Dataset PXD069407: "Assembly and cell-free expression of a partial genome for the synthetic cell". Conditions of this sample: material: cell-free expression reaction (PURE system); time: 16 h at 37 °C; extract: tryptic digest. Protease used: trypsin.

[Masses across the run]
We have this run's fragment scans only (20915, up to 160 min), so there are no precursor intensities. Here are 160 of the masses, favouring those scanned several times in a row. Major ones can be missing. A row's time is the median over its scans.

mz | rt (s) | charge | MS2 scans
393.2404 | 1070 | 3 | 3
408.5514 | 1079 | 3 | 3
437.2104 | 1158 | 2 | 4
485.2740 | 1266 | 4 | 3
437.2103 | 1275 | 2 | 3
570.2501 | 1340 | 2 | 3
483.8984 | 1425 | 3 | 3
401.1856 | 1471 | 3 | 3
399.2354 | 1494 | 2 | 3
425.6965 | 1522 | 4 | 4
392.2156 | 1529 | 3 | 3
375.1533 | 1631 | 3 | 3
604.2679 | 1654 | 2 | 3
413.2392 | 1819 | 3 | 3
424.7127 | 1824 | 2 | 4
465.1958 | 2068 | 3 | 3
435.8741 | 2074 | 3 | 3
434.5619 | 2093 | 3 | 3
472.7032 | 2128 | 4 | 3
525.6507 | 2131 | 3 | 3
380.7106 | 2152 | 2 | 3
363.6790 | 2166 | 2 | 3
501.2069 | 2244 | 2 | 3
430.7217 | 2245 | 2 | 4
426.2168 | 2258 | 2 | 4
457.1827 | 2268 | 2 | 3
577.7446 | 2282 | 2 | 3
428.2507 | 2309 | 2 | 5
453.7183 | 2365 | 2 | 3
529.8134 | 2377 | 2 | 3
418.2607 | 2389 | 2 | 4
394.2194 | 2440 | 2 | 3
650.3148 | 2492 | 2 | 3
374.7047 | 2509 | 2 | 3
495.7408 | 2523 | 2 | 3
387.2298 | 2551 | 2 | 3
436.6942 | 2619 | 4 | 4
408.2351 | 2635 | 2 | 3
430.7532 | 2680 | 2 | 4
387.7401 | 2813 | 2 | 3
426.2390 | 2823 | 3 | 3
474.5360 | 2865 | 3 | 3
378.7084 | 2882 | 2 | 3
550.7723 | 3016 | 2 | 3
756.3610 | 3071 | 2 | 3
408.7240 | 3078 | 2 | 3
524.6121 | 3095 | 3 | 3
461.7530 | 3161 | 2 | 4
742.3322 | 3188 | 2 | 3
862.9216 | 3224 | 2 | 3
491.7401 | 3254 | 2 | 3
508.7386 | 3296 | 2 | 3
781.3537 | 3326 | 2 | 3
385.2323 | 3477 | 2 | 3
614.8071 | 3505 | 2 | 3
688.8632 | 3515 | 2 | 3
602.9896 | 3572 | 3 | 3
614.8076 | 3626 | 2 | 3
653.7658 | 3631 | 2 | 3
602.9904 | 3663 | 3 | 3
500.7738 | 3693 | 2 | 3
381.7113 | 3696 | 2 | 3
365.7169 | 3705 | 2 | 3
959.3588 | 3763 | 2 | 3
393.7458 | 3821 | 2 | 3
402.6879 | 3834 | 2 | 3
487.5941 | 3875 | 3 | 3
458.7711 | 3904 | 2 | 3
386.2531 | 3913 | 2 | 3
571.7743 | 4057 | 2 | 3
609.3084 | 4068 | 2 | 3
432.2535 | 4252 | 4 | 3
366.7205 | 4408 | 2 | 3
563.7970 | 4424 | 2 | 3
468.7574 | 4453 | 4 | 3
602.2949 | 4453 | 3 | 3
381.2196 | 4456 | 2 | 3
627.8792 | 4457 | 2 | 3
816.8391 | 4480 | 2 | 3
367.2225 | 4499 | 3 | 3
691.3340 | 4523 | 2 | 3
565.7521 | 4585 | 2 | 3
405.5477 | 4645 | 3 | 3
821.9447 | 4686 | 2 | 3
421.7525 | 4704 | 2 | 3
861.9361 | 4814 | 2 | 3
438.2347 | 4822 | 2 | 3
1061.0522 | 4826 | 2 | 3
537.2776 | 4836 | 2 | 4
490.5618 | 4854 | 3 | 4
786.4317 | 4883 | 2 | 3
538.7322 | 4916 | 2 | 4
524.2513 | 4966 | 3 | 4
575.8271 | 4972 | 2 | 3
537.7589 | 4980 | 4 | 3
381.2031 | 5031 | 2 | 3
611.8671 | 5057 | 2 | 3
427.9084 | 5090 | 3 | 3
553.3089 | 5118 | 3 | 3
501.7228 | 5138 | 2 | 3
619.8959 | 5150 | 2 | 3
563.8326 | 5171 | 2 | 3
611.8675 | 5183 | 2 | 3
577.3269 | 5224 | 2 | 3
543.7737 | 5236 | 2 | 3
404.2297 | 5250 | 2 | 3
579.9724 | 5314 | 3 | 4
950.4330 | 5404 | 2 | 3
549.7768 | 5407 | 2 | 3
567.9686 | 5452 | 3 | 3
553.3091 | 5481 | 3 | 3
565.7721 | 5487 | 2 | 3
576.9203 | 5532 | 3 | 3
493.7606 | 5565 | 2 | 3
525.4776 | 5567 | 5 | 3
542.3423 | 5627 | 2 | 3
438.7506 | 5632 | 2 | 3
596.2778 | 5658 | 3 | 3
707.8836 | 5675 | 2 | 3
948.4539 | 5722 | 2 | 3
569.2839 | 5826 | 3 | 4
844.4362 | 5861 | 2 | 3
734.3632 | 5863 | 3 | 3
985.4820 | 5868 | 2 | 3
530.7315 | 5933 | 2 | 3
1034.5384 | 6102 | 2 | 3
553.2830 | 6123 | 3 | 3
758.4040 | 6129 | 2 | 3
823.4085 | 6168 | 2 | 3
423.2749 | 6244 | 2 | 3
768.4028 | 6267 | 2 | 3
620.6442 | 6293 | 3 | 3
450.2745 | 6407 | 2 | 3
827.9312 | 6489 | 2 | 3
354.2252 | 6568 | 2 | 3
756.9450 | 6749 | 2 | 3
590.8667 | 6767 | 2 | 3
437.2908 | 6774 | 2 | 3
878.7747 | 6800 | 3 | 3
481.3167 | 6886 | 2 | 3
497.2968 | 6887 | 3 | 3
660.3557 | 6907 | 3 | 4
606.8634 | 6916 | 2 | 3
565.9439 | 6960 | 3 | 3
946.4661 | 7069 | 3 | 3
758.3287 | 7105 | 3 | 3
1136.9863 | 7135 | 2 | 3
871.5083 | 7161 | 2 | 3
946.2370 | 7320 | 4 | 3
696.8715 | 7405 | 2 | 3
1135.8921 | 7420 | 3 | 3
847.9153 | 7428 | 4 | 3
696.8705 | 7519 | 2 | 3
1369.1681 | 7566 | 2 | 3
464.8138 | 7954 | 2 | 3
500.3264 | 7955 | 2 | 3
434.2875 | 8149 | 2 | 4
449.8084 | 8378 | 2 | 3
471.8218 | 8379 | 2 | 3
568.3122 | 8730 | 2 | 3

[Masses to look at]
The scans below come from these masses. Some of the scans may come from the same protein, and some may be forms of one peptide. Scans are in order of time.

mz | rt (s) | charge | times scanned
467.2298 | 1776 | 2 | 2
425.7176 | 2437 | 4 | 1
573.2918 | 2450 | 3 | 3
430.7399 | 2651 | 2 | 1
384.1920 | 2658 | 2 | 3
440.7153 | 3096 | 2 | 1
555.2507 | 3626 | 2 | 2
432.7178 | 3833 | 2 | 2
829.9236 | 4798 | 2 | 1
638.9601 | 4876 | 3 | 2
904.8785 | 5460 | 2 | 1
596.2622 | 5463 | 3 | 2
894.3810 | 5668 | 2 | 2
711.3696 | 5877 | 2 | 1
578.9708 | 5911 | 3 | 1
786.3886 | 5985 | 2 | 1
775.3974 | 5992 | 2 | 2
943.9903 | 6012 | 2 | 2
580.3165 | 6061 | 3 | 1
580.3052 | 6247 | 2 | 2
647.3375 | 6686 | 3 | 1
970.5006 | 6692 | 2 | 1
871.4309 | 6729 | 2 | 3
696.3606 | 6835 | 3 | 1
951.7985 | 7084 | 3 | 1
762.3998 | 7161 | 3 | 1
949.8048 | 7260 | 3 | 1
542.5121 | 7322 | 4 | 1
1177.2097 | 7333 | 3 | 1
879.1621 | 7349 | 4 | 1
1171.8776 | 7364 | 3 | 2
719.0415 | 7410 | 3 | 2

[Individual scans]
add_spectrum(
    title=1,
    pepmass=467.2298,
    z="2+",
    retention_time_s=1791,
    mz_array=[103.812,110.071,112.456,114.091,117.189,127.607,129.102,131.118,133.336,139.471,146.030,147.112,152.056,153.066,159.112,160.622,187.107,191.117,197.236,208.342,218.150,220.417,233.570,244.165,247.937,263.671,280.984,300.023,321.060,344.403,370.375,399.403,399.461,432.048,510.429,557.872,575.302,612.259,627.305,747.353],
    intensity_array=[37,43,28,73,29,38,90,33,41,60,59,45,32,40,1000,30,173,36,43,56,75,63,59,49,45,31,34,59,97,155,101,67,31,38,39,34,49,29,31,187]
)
Possible peptides:
  SVGDEVEAK, probability 0.98
Ions assigned:
129.102 → y1-H2O
147.112 → y1
159.112 → a2
187.107 → b2
218.150 → y2
575.302 → y5
747.353 → y7

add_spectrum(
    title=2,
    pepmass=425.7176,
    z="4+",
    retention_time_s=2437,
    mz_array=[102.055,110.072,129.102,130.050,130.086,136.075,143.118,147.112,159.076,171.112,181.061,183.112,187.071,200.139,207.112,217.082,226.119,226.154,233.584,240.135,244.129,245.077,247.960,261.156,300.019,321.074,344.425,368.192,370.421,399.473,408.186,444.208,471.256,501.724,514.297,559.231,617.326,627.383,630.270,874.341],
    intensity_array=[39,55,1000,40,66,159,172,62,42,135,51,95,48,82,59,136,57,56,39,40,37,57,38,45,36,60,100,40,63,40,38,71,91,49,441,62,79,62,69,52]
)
Possible peptides:
  AKDEADEKDAIAT[-18.0106]VNK, probability 0.85
Ions assigned:
102.055 → Imm-E
129.102 → y1-H2O
130.086 → y1-NH3
147.112 → y1
183.112 → b2-NH3
200.139 → b2
244.129 → y2-NH3
261.156 → y2
368.192 → int AT[-18.0106]VN
444.208 → b4
501.724 → b9^2
514.297 → y5
627.383 → y6
630.270 → b6

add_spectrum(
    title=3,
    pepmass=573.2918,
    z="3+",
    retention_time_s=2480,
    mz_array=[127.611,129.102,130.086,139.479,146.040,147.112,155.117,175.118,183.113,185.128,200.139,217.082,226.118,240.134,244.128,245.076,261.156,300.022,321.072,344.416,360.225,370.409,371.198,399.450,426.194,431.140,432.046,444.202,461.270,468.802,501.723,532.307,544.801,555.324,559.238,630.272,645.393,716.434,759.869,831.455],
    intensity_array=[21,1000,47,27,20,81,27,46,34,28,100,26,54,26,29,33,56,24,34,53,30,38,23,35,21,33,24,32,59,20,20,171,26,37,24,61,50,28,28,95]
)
Against scan 2, this peptide measures about 18.01 Da heavier. Recurring here: that scan's b2, b4, b6, b9^2, y1 and y2. Shifted by that mass: scan 2's y5 to 532.307, y6 to 645.393.
Possible peptides:
  AKDEADEKDAIATVNK, probability 0.99
Ions assigned:
129.102 → y1-H2O
130.086 → y1-NH3
147.112 → y1
183.113 → b2-NH3
200.139 → b2
244.128 → y2-NH3
261.156 → y2
360.225 → y3
426.194 → b4-H2O
431.140 → int DEAD
444.202 → b4
461.270 → y4
501.723 → b9^2
532.307 → y5
544.801 → y10^2
630.272 → b6
645.393 → y6
716.434 → y7
759.869 → y14^2
831.455 → y8

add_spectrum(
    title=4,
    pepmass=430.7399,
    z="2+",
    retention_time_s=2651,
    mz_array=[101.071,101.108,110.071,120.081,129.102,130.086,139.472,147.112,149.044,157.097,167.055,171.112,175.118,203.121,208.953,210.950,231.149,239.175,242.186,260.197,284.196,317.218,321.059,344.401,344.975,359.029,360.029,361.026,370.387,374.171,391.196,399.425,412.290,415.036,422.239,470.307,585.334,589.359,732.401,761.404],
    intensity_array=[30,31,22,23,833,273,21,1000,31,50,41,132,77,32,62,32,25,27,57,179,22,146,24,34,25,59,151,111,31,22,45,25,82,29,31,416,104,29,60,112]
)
Possible peptides:
  VGDEITVK, probability 0.95
Ions assigned:
101.108 → Imm-K
129.102 → a2
130.086 → y1-NH3
147.112 → y1
157.097 → b2
589.359 → y5
761.404 → y7

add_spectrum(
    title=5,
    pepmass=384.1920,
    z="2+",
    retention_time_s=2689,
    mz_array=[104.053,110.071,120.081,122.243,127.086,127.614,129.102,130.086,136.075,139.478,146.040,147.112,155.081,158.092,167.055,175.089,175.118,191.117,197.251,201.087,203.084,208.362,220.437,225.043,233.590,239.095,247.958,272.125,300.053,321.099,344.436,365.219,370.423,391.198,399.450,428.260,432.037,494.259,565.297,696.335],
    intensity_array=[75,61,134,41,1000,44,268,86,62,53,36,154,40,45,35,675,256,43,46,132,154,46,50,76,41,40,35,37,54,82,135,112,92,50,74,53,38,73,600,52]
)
Possible peptides:
  AMAEAFK, probability 0.99
Ions assigned:
104.053 → Imm-M
120.081 → Imm-F
129.102 → y1-H2O
130.086 → y1-NH3
147.112 → y1
175.089 → a2
201.087 → int AE
203.084 → b2
272.125 → int AEA
365.219 → y3
494.259 → y4
565.297 → y5
696.335 → y6

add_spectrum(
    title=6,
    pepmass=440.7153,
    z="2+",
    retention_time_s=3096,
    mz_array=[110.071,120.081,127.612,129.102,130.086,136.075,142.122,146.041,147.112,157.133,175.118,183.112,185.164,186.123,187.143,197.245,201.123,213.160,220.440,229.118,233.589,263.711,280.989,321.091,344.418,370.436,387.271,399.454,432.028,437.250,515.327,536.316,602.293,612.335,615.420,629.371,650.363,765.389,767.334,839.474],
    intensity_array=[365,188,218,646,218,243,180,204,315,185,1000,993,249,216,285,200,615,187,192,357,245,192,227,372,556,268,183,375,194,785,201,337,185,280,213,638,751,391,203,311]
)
Possible peptides:
  ITDM[+15.9949]AWK, probability 0.40
  ITDMAW[+15.9949]K, probability 0.05
Ions assigned (best match):
129.102 → y1-H2O
130.086 → y1-NH3
147.112 → y1
187.143 → a2
602.293 → y5-CH4SO
767.334 → y6

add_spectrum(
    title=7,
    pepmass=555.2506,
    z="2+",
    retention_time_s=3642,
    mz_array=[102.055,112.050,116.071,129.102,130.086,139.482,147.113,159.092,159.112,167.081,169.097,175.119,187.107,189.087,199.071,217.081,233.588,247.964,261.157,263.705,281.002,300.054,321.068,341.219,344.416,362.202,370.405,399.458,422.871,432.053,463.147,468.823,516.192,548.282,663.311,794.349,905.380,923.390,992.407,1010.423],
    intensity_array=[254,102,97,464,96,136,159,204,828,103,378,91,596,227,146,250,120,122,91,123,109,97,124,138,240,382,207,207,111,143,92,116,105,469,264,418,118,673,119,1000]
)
Possible peptides:
  VSEMDWTNK, probability 0.99
Ions assigned:
102.055 → Imm-E
129.102 → y1-H2O
130.086 → y1-NH3
147.113 → y1
159.092 → Imm-W
159.112 → a2
169.097 → b2-H2O
187.107 → b2
189.087 → int SE-CO
199.071 → int SE-H2O
217.081 → int SE
261.157 → y2
362.202 → y3
463.147 → int SEMD
548.282 → y4
663.311 → y5
794.349 → y6
905.380 → y7-H2O
923.390 → y7
992.407 → y8-H2O
1010.423 → y8

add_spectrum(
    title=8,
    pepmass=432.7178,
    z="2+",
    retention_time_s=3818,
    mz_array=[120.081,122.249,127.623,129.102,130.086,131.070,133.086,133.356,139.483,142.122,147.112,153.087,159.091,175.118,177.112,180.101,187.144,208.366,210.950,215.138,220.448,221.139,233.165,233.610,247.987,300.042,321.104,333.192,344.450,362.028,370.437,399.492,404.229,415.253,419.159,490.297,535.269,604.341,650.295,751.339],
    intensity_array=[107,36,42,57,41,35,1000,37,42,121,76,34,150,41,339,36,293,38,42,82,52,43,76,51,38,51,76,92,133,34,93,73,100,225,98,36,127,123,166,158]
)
Possible peptides:
  ITDMAWK, probability 0.99
Ions assigned:
129.102 → y1-H2O
130.086 → y1-NH3
147.112 → y1
159.091 → Imm-W
187.144 → a2
215.138 → b2
333.192 → y2
404.229 → y3
419.159 → int TDMA
535.269 → y4
650.295 → y5
751.339 → y6

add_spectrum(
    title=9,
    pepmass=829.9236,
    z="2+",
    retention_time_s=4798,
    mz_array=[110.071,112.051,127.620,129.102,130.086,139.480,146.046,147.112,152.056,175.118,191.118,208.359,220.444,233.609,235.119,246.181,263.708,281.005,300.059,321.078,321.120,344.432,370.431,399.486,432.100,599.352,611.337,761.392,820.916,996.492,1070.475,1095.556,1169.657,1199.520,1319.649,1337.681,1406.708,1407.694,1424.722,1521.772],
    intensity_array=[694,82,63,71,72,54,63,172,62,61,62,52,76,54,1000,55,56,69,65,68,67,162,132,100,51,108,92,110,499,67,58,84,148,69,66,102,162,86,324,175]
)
Possible peptides:
  HPSEIVNVGDEITVK and a sodium ion in place of a proton (+21.982 Da), position not fixed by the fragments, probability 0.90
Ions assigned:
110.071 → Imm-H
129.102 → y1-H2O
130.086 → y1-NH3
147.112 → y1
235.119 → b2
246.181 → y2
611.337 → y5
761.392 → y14^2
820.916 → parent-H2O^2
996.492 → y9
1095.556 → y10
1199.520 → b11
1337.681 → y12
1406.708 → y13-H2O
1407.694 → y13-NH3
1424.722 → y13
1521.772 → y14

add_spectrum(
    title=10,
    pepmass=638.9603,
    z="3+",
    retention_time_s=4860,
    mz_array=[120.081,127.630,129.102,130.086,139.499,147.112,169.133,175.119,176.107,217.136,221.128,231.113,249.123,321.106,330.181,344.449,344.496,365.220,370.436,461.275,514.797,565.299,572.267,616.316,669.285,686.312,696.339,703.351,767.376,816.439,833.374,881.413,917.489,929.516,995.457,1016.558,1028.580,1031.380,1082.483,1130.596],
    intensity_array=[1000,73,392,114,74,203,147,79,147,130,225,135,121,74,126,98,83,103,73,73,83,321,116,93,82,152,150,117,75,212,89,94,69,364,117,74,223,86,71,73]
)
Compared with scan 5, this peptide measures about 1147.49 Da heavier. Recurring here: scan 5's y1, y3, y5 and y6.
Possible peptides:
  KQEDANFSNNAMAEAFK, probability 0.99
Ions assigned:
120.081 → b2-H2O^2
129.102 → y1-H2O
130.086 → y1-NH3
147.112 → y1
365.220 → y3
565.299 → y5
572.267 → b5
669.285 → b6-NH3
686.312 → b6
696.339 → y6
767.376 → y7
833.374 → b7
881.413 → y8
995.457 → y9
1082.483 → y10

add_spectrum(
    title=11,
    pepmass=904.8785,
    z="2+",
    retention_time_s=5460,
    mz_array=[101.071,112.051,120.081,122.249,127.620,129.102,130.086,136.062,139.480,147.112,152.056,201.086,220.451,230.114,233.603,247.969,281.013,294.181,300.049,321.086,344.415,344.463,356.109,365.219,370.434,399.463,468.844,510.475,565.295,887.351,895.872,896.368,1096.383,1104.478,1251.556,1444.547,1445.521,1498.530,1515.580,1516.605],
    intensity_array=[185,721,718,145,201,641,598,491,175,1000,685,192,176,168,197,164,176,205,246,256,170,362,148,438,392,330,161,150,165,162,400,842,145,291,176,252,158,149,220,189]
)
Possible peptides:
  QEDANFSNNAMAEAFK plus a sodium ion in place of a proton (+21.982 Da), site not determined, probability 0.40
Ions assigned:
101.071 → a1
120.081 → Imm-F
129.102 → y1-H2O
130.086 → y1-NH3
147.112 → y1
230.114 → a2
294.181 → y2
356.109 → b3-NH3
365.219 → y3
895.872 → parent-H2O^2
896.368 → parent-NH3^2
1104.478 → y10
1251.556 → y11
1444.547 → b13
1515.580 → b14

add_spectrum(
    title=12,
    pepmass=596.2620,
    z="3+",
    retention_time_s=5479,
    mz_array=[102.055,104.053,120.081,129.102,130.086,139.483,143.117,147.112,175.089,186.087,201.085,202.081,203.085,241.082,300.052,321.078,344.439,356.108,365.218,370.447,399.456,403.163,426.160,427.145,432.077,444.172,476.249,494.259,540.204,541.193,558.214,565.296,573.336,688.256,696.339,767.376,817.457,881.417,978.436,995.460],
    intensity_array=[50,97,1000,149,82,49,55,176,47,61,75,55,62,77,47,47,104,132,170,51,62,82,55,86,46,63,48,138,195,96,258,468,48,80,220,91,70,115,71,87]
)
Against scan 10, this peptide measures about 128.09 Da lighter. Shared peaks include scan 10's y1, y3, y5, y6, y7, y8 and y9. Shifted by that mass: that scan's b5 to 444.172 (b4 here), b6 to 558.214 (b5 here).
Possible peptides:
  QEDANFSNNAMAEAFK, probability 0.99
Ions assigned:
102.055 → Imm-E
104.053 → Imm-M
120.081 → Imm-F
129.102 → y1-H2O
130.086 → y1-NH3
147.112 → y1
175.089 → int AM-CO
186.087 → int AN
201.085 → int AE
202.081 → int SN
203.085 → int AM
241.082 → b2-NH3
356.108 → b3-NH3
365.218 → y3
403.163 → int AMAE
426.160 → b4-H2O
427.145 → b4-NH3
444.172 → b4
476.249 → y4-H2O
494.259 → y4
540.204 → b5-H2O
541.193 → b5-NH3
558.214 → b5
565.296 → y5
688.256 → b6-NH3
696.339 → y6
767.376 → y7
881.417 → y8
978.436 → y9-NH3
995.460 → y9

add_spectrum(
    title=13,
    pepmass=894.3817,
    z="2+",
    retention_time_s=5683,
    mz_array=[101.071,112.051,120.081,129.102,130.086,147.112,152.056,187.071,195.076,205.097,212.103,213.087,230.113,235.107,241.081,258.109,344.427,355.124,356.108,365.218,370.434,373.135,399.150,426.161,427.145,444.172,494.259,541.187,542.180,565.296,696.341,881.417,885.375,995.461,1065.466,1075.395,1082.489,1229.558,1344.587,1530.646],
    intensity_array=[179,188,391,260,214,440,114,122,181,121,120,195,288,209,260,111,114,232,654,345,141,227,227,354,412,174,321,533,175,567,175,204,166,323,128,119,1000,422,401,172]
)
Compared with scan 12, the neutral mass is about 0.98 Da heavier. Recurring here: that scan's b4, y1, y3, y4, y5, y6, y8 and y9.
Possible peptides:
  QEDAN[+0.9840]FSNNAMAEAFK, probability 0.99
Ions assigned:
101.071 → a1
120.081 → Imm-F
129.102 → y1-H2O
130.086 → y1-NH3
147.112 → y1
187.071 → int DA
230.113 → a2
235.107 → int FS
241.081 → b2-NH3
258.109 → b2
355.124 → b3-H2O
356.108 → b3-NH3
365.218 → y3
373.135 → b3
426.161 → b4-H2O
427.145 → b4-NH3
444.172 → b4
494.259 → y4
541.187 → b5-H2O
565.296 → y5
696.341 → y6
881.417 → y8
885.375 → parent-H2O^2
995.461 → y9
1065.466 → y10-NH3
1075.395 → b10-NH3
1082.489 → y10
1229.558 → y11
1344.587 → y12
1530.646 → y14

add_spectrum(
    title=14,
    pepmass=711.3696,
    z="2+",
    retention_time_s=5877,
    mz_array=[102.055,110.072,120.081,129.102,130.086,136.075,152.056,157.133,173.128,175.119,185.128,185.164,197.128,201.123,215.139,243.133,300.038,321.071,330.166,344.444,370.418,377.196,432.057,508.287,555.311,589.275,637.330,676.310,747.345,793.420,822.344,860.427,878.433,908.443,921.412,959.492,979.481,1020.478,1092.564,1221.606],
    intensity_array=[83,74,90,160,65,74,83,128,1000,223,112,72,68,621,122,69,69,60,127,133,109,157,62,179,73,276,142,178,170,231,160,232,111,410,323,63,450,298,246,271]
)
Possible peptides:
  TVELADGVEGYLR, probability 0.99
Ions assigned:
102.055 → Imm-E
136.075 → Imm-Y
157.133 → int LA-CO
173.128 → a2
175.119 → y1
185.128 → int LA
201.123 → b2
215.139 → int EL-CO
243.133 → int EL
330.166 → b3
508.287 → y4
637.330 → y5
793.420 → y7
908.443 → y8
979.481 → y9
1092.564 → y10
1221.606 → y11

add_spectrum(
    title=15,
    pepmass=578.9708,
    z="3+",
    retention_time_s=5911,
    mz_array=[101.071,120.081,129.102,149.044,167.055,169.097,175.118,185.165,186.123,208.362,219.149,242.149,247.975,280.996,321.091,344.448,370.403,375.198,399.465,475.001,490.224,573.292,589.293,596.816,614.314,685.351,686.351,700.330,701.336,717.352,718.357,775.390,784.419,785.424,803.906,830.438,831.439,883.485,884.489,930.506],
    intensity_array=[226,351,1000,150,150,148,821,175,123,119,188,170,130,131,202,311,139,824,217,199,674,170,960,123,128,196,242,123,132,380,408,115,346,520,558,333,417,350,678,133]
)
Possible peptides: unassigned

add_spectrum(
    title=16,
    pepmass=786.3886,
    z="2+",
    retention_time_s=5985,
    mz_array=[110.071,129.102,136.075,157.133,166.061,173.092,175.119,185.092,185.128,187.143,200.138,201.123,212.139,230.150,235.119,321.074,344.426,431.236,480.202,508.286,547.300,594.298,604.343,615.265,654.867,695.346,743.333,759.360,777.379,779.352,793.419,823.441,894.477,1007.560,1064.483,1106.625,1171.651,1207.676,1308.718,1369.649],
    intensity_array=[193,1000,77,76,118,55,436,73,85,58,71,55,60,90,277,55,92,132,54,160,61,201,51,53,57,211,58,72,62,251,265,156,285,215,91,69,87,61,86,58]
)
Possible peptides:
  GATVELADGVEGYLR with a sodium ion in place of a proton (+21.982 Da) (unlocalised), probability 0.30
Ions assigned:
136.075 → Imm-Y
175.119 → y1
480.202 → b5
508.286 → y4
777.379 → parent-H2O^2
779.352 → b8
793.419 → y7
1064.483 → b11

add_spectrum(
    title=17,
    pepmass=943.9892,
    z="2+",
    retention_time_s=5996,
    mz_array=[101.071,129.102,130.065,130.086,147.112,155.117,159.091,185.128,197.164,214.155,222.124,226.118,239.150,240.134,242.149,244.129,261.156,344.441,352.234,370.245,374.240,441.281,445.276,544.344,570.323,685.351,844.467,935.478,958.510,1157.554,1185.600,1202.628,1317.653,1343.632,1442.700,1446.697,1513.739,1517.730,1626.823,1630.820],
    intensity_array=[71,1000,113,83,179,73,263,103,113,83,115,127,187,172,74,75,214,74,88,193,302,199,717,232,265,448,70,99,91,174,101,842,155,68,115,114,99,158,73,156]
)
Possible peptides:
  KQLAEDPFNNWVALNK, probability 0.99
Ions assigned:
101.071 → Imm-Q
129.102 → y1-H2O
130.086 → y1-NH3
147.112 → y1
159.091 → Imm-W
185.128 → int LA
214.155 → int QL-CO
239.150 → b2-H2O
240.134 → b2-NH3
242.149 → int QL
244.129 → y2-NH3
261.156 → y2
352.234 → b3-H2O
370.245 → b3
374.240 → y3
441.281 → b4
445.276 → y4
544.344 → y5
570.323 → b5
685.351 → b6
844.467 → y7
935.478 → parent-NH3^2
958.510 → y8
1157.554 → b10
1185.600 → y10-NH3
1202.628 → y10
1317.653 → y11
1343.632 → b11
1442.700 → b12
1446.697 → y12
1513.739 → b13
1517.730 → y13
1626.823 → b14
1630.820 → y14

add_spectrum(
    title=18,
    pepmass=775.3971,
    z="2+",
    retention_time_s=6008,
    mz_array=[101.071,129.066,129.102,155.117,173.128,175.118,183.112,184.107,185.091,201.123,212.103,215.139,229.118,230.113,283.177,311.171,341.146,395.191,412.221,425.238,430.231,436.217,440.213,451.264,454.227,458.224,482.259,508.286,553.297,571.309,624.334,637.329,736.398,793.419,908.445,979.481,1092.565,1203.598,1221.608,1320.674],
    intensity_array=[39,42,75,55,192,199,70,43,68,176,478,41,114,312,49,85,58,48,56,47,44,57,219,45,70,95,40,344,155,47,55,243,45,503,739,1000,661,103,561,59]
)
Against scan 14, this peptide measures about 128.06 Da heavier. The peaks in common include scan 14's y1, y4, y5, y7, y8, y9, y10 and y11. Shifted by that mass: that scan's b3 to 458.224 (b5 here).
Possible peptides:
  GATVELADGVEGYLR, probability 0.99
Ions assigned:
101.071 → a2
129.066 → b2
173.128 → int TV-CO
175.118 → y1
183.112 → int TV-H2O
201.123 → int TV
212.103 → b3-H2O
229.118 → int VE
230.113 → b3
311.171 → b4-H2O
430.231 → a5
440.213 → b5-H2O
451.264 → y3
458.224 → b5
508.286 → y4
553.297 → b6-H2O
571.309 → b6
624.334 → b7-H2O
637.329 → y5
736.398 → y6
793.419 → y7
908.445 → y8
979.481 → y9
1092.565 → y10
1203.598 → y11-H2O
1221.608 → y11
1320.674 → y12

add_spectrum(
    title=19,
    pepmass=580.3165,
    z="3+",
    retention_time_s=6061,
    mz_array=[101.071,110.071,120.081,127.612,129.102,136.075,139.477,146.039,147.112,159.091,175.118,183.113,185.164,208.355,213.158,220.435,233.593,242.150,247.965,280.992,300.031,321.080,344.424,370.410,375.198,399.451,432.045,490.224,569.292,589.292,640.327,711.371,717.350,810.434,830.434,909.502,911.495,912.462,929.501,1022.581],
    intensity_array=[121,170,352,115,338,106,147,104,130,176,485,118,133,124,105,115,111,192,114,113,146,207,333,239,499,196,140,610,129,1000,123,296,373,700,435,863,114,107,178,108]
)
Possible peptides: no peptide assigned

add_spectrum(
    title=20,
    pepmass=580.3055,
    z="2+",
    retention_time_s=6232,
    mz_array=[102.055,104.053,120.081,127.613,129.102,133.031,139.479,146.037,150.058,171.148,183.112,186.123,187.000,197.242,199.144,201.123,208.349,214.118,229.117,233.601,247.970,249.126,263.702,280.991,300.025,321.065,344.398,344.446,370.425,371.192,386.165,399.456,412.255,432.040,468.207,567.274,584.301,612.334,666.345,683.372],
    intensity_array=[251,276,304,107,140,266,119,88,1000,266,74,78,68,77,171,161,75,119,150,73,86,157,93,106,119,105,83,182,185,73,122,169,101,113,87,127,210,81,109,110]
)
Possible peptides:
  VVNVGDVVEVM, probability 0.99
Ions assigned:
102.055 → Imm-E
104.053 → Imm-M
150.058 → y1
171.148 → a2
186.123 → int VN-CO
199.144 → b2
201.123 → int VE-CO
214.118 → int VN
229.117 → int VE
249.126 → y2
371.192 → int VGDV
386.165 → int NVGD
412.255 → b4
567.274 → b6-NH3
584.301 → b6
666.345 → b7-NH3
683.372 → b7

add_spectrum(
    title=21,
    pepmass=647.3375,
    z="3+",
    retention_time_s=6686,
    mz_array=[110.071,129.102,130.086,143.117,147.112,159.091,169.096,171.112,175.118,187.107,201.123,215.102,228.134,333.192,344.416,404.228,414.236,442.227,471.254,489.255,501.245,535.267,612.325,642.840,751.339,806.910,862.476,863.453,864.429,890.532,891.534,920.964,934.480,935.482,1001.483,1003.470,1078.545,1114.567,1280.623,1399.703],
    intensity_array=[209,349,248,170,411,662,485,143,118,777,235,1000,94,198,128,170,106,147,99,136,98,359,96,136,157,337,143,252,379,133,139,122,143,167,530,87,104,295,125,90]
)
Relative to scan 8, the neutral mass is about 1075.57 Da heavier. The peaks in common include that scan's y1, y2, y3, y4 and y6.
Possible peptides:
  VDLGGVDGLLHITDMAWK, probability 0.99
Ions assigned:
110.071 → Imm-H
129.102 → y1-H2O
130.086 → y1-NH3
143.117 → int LG-CO
147.112 → y1
159.091 → Imm-W
171.112 → int LG
187.107 → a2
215.102 → b2
228.134 → int LGG
333.192 → y2
404.228 → y3
414.236 → a5
442.227 → b5
501.245 → y8^2
535.267 → y4
642.840 → y11^2
751.339 → y6
806.910 → y15^2
863.453 → y16^2
864.429 → y7
920.964 → y17^2
1001.483 → y8
1114.567 → y9
1399.703 → y12

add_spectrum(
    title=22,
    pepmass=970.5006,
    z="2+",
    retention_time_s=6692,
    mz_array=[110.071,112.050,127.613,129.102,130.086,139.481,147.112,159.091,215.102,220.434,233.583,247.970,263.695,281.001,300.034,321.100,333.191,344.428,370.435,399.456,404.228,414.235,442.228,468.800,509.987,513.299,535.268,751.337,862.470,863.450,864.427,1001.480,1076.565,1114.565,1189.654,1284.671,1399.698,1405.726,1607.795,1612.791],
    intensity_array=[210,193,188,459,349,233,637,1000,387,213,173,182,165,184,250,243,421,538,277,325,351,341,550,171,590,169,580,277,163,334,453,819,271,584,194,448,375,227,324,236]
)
The same neutral mass as scan 21, in a different charge state and at about the same time. Shared peaks include scan 21's y3, y4, y6, y7, y8, y9, y12 and y16^2.
Possible peptides:
  VDLGGVDGLLHITDMAWK, probability 0.99
Ions assigned:
110.071 → Imm-H
129.102 → y1-H2O
130.086 → y1-NH3
147.112 → y1
159.091 → Imm-W
215.102 → b2
333.191 → y2
404.228 → y3
414.235 → a5
442.228 → b5
535.268 → y4
751.337 → y6
863.450 → y16^2
864.427 → y7
1001.480 → y8
1076.565 → b11
1114.565 → y9
1189.654 → b12
1284.671 → y11
1399.698 → y12
1405.726 → b14
1607.795 → b16

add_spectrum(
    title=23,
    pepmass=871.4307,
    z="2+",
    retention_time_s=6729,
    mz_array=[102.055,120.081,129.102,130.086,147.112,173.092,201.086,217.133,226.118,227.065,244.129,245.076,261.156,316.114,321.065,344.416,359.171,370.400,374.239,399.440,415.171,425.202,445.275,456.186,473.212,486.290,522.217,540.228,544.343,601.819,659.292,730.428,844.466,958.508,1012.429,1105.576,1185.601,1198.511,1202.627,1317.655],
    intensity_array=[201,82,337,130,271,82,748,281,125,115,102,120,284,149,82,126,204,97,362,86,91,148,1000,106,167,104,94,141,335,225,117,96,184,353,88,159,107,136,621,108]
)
Compared with scan 17, the neutral mass is about 145.12 Da lighter. Recurring here: that scan's y2, y3, y4, y5, y7, y8, y10 and y11. Shifted by that mass: scan 17's b5 to 425.202 (b4 here), b6 to 540.228 (b5 here), b10 to 1012.429 (b9 here), b11 to 1198.511 (b10 here).
Possible peptides:
  [-17.0265]-QLAEDPFNNWVALNK, probability 0.99
Ions assigned:
102.055 → Imm-E
120.081 → Imm-F
129.102 → y1-H2O
130.086 → y1-NH3
147.112 → y1
173.092 → int AE-CO
201.086 → int AE
227.065 → int ED-H2O
244.129 → y2-NH3
245.076 → int ED
261.156 → y2
316.114 → int AED
359.171 → int PFN
374.239 → y3
415.171 → int NNW
425.202 → b4
445.275 → y4
473.212 → int PFNN
522.217 → b5-H2O
540.228 → b5
544.343 → y5
601.819 → y10^2
659.292 → int PFNNW
730.428 → y6
844.466 → y7
958.508 → y8
1012.429 → b9
1105.576 → y9
1185.601 → y10-NH3
1198.511 → b10
1202.627 → y10
1317.655 → y11

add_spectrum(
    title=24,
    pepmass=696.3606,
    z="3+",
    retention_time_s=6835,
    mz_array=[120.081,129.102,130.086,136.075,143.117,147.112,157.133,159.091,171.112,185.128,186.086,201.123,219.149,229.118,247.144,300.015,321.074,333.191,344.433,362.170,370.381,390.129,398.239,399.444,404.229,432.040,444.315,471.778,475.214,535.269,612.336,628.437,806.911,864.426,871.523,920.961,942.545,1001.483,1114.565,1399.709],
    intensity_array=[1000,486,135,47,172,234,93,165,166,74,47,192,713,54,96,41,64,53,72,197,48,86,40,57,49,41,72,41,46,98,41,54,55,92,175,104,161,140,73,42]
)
Relative to scan 21, this peptide measures about 147.07 Da heavier. Shared peaks include scan 21's y3, y4, y7, y8, y9, y12, y15^2 and y17^2. Shifted by that mass: that scan's b2 to 362.170 (b3 here).
Possible peptides:
  FVDLGGVDGLLHITDMAWK, probability 0.99
Ions assigned:
120.081 → Imm-F
129.102 → y1-H2O
130.086 → y1-NH3
143.117 → int LG-CO
147.112 → y1
159.091 → Imm-W
171.112 → int LG
201.123 → int DL-CO
219.149 → a2
229.118 → int DL
247.144 → b2
333.191 → y2
362.170 → b3
404.229 → y3
535.269 → y4
806.911 → y15^2
864.426 → y7
920.961 → y17^2
1001.483 → y8
1114.565 → y9
1399.709 → y12

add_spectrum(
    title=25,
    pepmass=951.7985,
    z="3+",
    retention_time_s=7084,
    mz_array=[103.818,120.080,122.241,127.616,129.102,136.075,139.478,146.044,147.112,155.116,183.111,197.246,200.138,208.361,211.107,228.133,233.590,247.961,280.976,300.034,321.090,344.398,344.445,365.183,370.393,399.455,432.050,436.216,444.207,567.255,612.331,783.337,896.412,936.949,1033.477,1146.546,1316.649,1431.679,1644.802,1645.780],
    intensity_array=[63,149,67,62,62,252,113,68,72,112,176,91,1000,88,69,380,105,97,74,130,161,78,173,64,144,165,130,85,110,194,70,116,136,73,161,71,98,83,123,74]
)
Possible peptides:
  NLTDYGAFVDLGGVDGLLHITDMAW[+31.9898]K, probability 0.90
Ions assigned:
120.080 → Imm-F
129.102 → y1-H2O
136.075 → Imm-Y
147.112 → y1
200.138 → a2
211.107 → b2-NH3
228.133 → b2
365.183 → y2
436.216 → y3
444.207 → b4
567.255 → y4
783.337 → y6
896.412 → y7
936.949 → y17^2
1033.477 → y8
1146.546 → y9
1316.649 → y11
1431.679 → y12
1644.802 → y15

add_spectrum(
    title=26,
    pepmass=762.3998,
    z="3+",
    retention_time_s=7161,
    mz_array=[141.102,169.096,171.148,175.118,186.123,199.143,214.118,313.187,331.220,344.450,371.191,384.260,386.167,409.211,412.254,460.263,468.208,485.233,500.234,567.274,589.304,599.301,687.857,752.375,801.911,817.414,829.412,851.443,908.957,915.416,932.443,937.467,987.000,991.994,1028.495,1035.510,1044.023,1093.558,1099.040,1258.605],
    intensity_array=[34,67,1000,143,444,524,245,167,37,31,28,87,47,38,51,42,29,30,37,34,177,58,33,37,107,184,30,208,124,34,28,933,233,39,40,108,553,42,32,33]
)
Possible peptides:
  VVNVGDVVEVMVLDIDEERR, probability 0.99
Ions assigned:
171.148 → a2
175.118 → y1
186.123 → int VN-CO
199.143 → b2
214.118 → int VN
313.187 → b3
331.220 → y2
371.191 → int VGDV
384.260 → a4
386.167 → int NVGD
409.211 → y6^2
412.254 → b4
460.263 → y3
567.274 → b6-NH3
589.304 → y4
687.857 → y11^2
752.375 → y12^2
801.911 → y13^2
817.414 → y6
851.443 → y14^2
908.957 → y15^2
915.416 → y7-NH3
932.443 → y7
937.467 → y16^2
987.000 → y17^2
1028.495 → y8-NH3
1035.510 → y18-NH3^2
1044.023 → y18^2
1093.558 → y19^2
1258.605 → y10-NH3

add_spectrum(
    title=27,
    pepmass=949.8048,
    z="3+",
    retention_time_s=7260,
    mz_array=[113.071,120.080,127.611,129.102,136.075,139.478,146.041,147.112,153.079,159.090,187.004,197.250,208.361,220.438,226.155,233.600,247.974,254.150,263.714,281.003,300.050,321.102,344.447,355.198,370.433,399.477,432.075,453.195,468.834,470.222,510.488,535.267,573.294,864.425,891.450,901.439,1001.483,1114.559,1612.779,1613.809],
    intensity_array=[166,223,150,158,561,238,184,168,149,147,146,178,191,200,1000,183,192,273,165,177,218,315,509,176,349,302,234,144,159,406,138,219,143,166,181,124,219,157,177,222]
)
Possible peptides:
  [+26.0157]-NLTDYGAFVDLGGVDGLLHITDMAWK, probability 0.40
Ions assigned:
113.071 → a1
120.080 → Imm-F
129.102 → y1-H2O
136.075 → Imm-Y
147.112 → y1
159.090 → Imm-W
226.155 → a2
254.150 → b2
355.198 → b3
453.195 → b4-NH3
470.222 → b4
535.267 → y4
864.425 → y7
1001.483 → y8
1114.559 → y9

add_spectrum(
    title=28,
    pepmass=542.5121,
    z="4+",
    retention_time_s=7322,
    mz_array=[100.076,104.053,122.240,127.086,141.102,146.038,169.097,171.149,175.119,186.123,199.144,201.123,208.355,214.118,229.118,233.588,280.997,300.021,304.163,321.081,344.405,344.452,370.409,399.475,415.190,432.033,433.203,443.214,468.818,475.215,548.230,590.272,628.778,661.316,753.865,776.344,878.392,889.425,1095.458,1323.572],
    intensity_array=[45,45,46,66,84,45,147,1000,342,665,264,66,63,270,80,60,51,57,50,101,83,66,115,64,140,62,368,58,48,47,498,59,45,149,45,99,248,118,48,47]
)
Against scan 26, the neutral mass is about 118.16 Da lighter. The peaks in common include that scan's b2 and y1. Shifted by that mass, divided by the ion's charge: that scan's y16^2 to 878.392 (y15^2 here).
Possible peptides:
  VVNVGDVVEVMVLDIDEER and a calcium ion in place of two protons (+37.947 Da), position not fixed by the fragments, probability 0.90
Ions assigned:
104.053 → Imm-M
171.149 → a2
175.119 → y1
186.123 → int VN-CO
199.144 → b2
201.123 → int LD-CO
214.118 → int VN
229.118 → int LD
304.163 → y2
415.190 → y3-H2O
433.203 → y3
548.230 → y4
661.316 → y5
776.344 → y6
878.392 → y15^2
889.425 → y7

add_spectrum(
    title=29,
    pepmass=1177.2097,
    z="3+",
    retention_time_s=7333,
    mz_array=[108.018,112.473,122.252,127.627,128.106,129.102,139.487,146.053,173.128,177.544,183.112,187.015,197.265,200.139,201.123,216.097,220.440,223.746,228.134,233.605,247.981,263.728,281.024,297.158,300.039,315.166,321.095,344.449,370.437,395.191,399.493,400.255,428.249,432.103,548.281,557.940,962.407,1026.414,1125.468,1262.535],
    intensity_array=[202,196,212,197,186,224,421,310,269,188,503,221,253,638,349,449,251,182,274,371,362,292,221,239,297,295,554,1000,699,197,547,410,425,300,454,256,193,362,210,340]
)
Possible peptides:
  VTNLTDYGCFVEIEEGVEGLVHVSEM[+15.9949]DWTNK, probability 0.60
Ions assigned:
129.102 → y1-H2O
173.128 → a2
183.112 → b2-H2O
201.123 → b2
297.158 → b3-H2O
315.166 → b3
400.255 → a4
428.249 → b4
548.281 → y4
1026.414 → y8
1262.535 → y10

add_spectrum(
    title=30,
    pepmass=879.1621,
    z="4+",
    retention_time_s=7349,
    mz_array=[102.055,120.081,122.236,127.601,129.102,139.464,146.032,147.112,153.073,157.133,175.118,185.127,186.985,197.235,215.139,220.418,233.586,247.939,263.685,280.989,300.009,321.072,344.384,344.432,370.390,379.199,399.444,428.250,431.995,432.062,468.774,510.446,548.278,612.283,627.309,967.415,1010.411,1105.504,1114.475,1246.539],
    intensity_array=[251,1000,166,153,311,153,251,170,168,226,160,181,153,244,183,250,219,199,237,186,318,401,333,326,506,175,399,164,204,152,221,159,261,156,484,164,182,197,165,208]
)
Compared with scan 7, this peptide measures about 2404.13 Da heavier. Shared peaks include that scan's y1, y4 and y8.
Possible peptides:
  VTNLTDYGCFVEIEEGVEGLVHVSEMDWTNK, probability 0.60
Ions assigned:
102.055 → Imm-E
120.081 → Imm-F
129.102 → y1-H2O
147.112 → y1
428.250 → b4
548.278 → y4
967.415 → b9
1010.411 → y8
1114.475 → b10
1246.539 → y10

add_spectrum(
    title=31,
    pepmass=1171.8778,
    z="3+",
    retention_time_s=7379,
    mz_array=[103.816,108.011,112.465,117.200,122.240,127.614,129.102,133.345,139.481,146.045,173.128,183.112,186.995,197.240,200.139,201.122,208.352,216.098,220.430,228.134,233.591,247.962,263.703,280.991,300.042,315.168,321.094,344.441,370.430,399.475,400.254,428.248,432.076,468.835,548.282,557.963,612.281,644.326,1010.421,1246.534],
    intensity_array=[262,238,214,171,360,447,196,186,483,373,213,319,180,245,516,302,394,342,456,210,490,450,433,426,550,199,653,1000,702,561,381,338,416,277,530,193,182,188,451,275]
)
Possible peptides:
  VTNLTDYGCFVEIEEGVEGLVHVSEMDWTNK, probability 0.60
Ions assigned:
129.102 → y1-H2O
173.128 → a2
183.112 → b2-H2O
201.122 → b2
315.168 → b3
400.254 → a4
428.248 → b4
548.282 → y4
644.326 → b6
1010.421 → y8
1246.534 → y10

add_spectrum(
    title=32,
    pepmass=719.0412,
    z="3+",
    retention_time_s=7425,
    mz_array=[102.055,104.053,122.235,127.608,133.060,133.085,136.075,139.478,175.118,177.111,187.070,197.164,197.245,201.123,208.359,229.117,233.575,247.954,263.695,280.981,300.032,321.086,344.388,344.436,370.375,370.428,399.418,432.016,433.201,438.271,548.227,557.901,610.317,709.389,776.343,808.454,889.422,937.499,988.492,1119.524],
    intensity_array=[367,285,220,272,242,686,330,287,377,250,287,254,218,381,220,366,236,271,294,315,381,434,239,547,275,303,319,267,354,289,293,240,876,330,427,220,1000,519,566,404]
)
Compared with scan 28, the neutral mass is about 11.92 Da lighter. Shared peaks include scan 28's y1, y3, y4, y6 and y7.
Possible peptides:
  [+26.0157]-VVNVGDVVEVMVLDIDEER, probability 0.75
Ions assigned:
102.055 → Imm-E
104.053 → Imm-M
175.118 → y1
197.164 → a2
201.123 → int VE-CO
229.117 → int VE
433.201 → y3
438.271 → b4
548.227 → y4
610.317 → b6
709.389 → b7
776.343 → y6
808.454 → b8
889.422 → y7
937.499 → b9
988.492 → y8
1119.524 → y9

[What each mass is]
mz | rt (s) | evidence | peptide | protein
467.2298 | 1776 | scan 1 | SVGDEVEAK | rpsA
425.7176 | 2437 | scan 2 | AKDEADEKDAIAT[-18.0106]VNK | rpsA
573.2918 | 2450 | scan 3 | AKDEADEKDAIATVNK | rpsA
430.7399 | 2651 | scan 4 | VGDEITVK | rpsA
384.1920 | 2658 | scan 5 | AMAEAFK | rpsA
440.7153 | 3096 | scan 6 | ITDM[+15.9949]AWK (only a guess) | rpsA, if the peptide is right
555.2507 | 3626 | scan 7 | VSEMDWTNK | rpsA
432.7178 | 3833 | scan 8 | ITDMAWK | rpsA
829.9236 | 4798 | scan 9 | HPSEIVNVGDEITVK with a sodium ion in place of a proton (+21.982 Da) (unlocalised) | rpsA
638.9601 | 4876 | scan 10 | KQEDANFSNNAMAEAFK | rpsA
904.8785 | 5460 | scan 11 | QEDANFSNNAMAEAFK, carrying a sodium ion in place of a proton (+21.982 Da) at an undetermined site (only a guess) | rpsA, if the peptide is right
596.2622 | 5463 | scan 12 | QEDANFSNNAMAEAFK | rpsA
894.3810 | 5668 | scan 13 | QEDAN[+0.9840]FSNNAMAEAFK | rpsA
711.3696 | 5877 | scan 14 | TVELADGVEGYLR | rpsA
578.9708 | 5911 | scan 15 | no label | -
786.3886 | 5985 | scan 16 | GATVELADGVEGYLR and a sodium ion in place of a proton (+21.982 Da), position not fixed by the fragments (only a guess) | rpsA, if the peptide is right
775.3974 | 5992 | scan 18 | GATVELADGVEGYLR | rpsA
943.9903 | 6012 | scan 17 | KQLAEDPFNNWVALNK | rpsA
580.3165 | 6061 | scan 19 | no label | -
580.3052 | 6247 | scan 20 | VVNVGDVVEVM | rpsA
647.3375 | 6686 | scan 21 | VDLGGVDGLLHITDMAWK | rpsA
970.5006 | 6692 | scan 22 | VDLGGVDGLLHITDMAWK | rpsA
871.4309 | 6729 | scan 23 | [-17.0265]-QLAEDPFNNWVALNK | rpsA
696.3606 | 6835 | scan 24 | FVDLGGVDGLLHITDMAWK | rpsA
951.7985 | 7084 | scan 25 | NLTDYGAFVDLGGVDGLLHITDMAW[+31.9898]K | rpsA
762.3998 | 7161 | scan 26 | VVNVGDVVEVMVLDIDEERR | rpsA
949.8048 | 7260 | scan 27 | [+26.0157]-NLTDYGAFVDLGGVDGLLHITDMAWK (only a guess) | rpsA, if the peptide is right
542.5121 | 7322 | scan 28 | VVNVGDVVEVMVLDIDEER + a calcium ion in place of two protons (+37.947 Da) (site open) | rpsA
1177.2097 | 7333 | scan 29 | VTNLTDYGCFVEIEEGVEGLVHVSEM[+15.9949]DWTNK (uncertain) | rpsA, if the peptide is right
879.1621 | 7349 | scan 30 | VTNLTDYGCFVEIEEGVEGLVHVSEMDWTNK (uncertain) | rpsA, if the peptide is right
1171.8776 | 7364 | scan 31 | VTNLTDYGCFVEIEEGVEGLVHVSEMDWTNK (uncertain) | rpsA, if the peptide is right
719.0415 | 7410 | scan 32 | [+26.0157]-VVNVGDVVEVMVLDIDEER (uncertain) | rpsA, if the peptide is right

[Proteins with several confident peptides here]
- Scans 1, 2, 3, 4, 5, 7, 8, 9, 10, 12, 13, 14, 17, 18, 20, 21, 22, 23, 24, 25, 26 and 28: 19 peptides of Small ribosomal subunit protein bS1 (rpsA, P0AG69, Escherichia coli). These scans cover residues 201-226, 230-244, 306-314, 321-340, 434-449, 465-479, 496-504 and 521-552 of its 557 residues. Scans 6, 11, 16, 27, 29, 30, 31 and 32 may belong here too.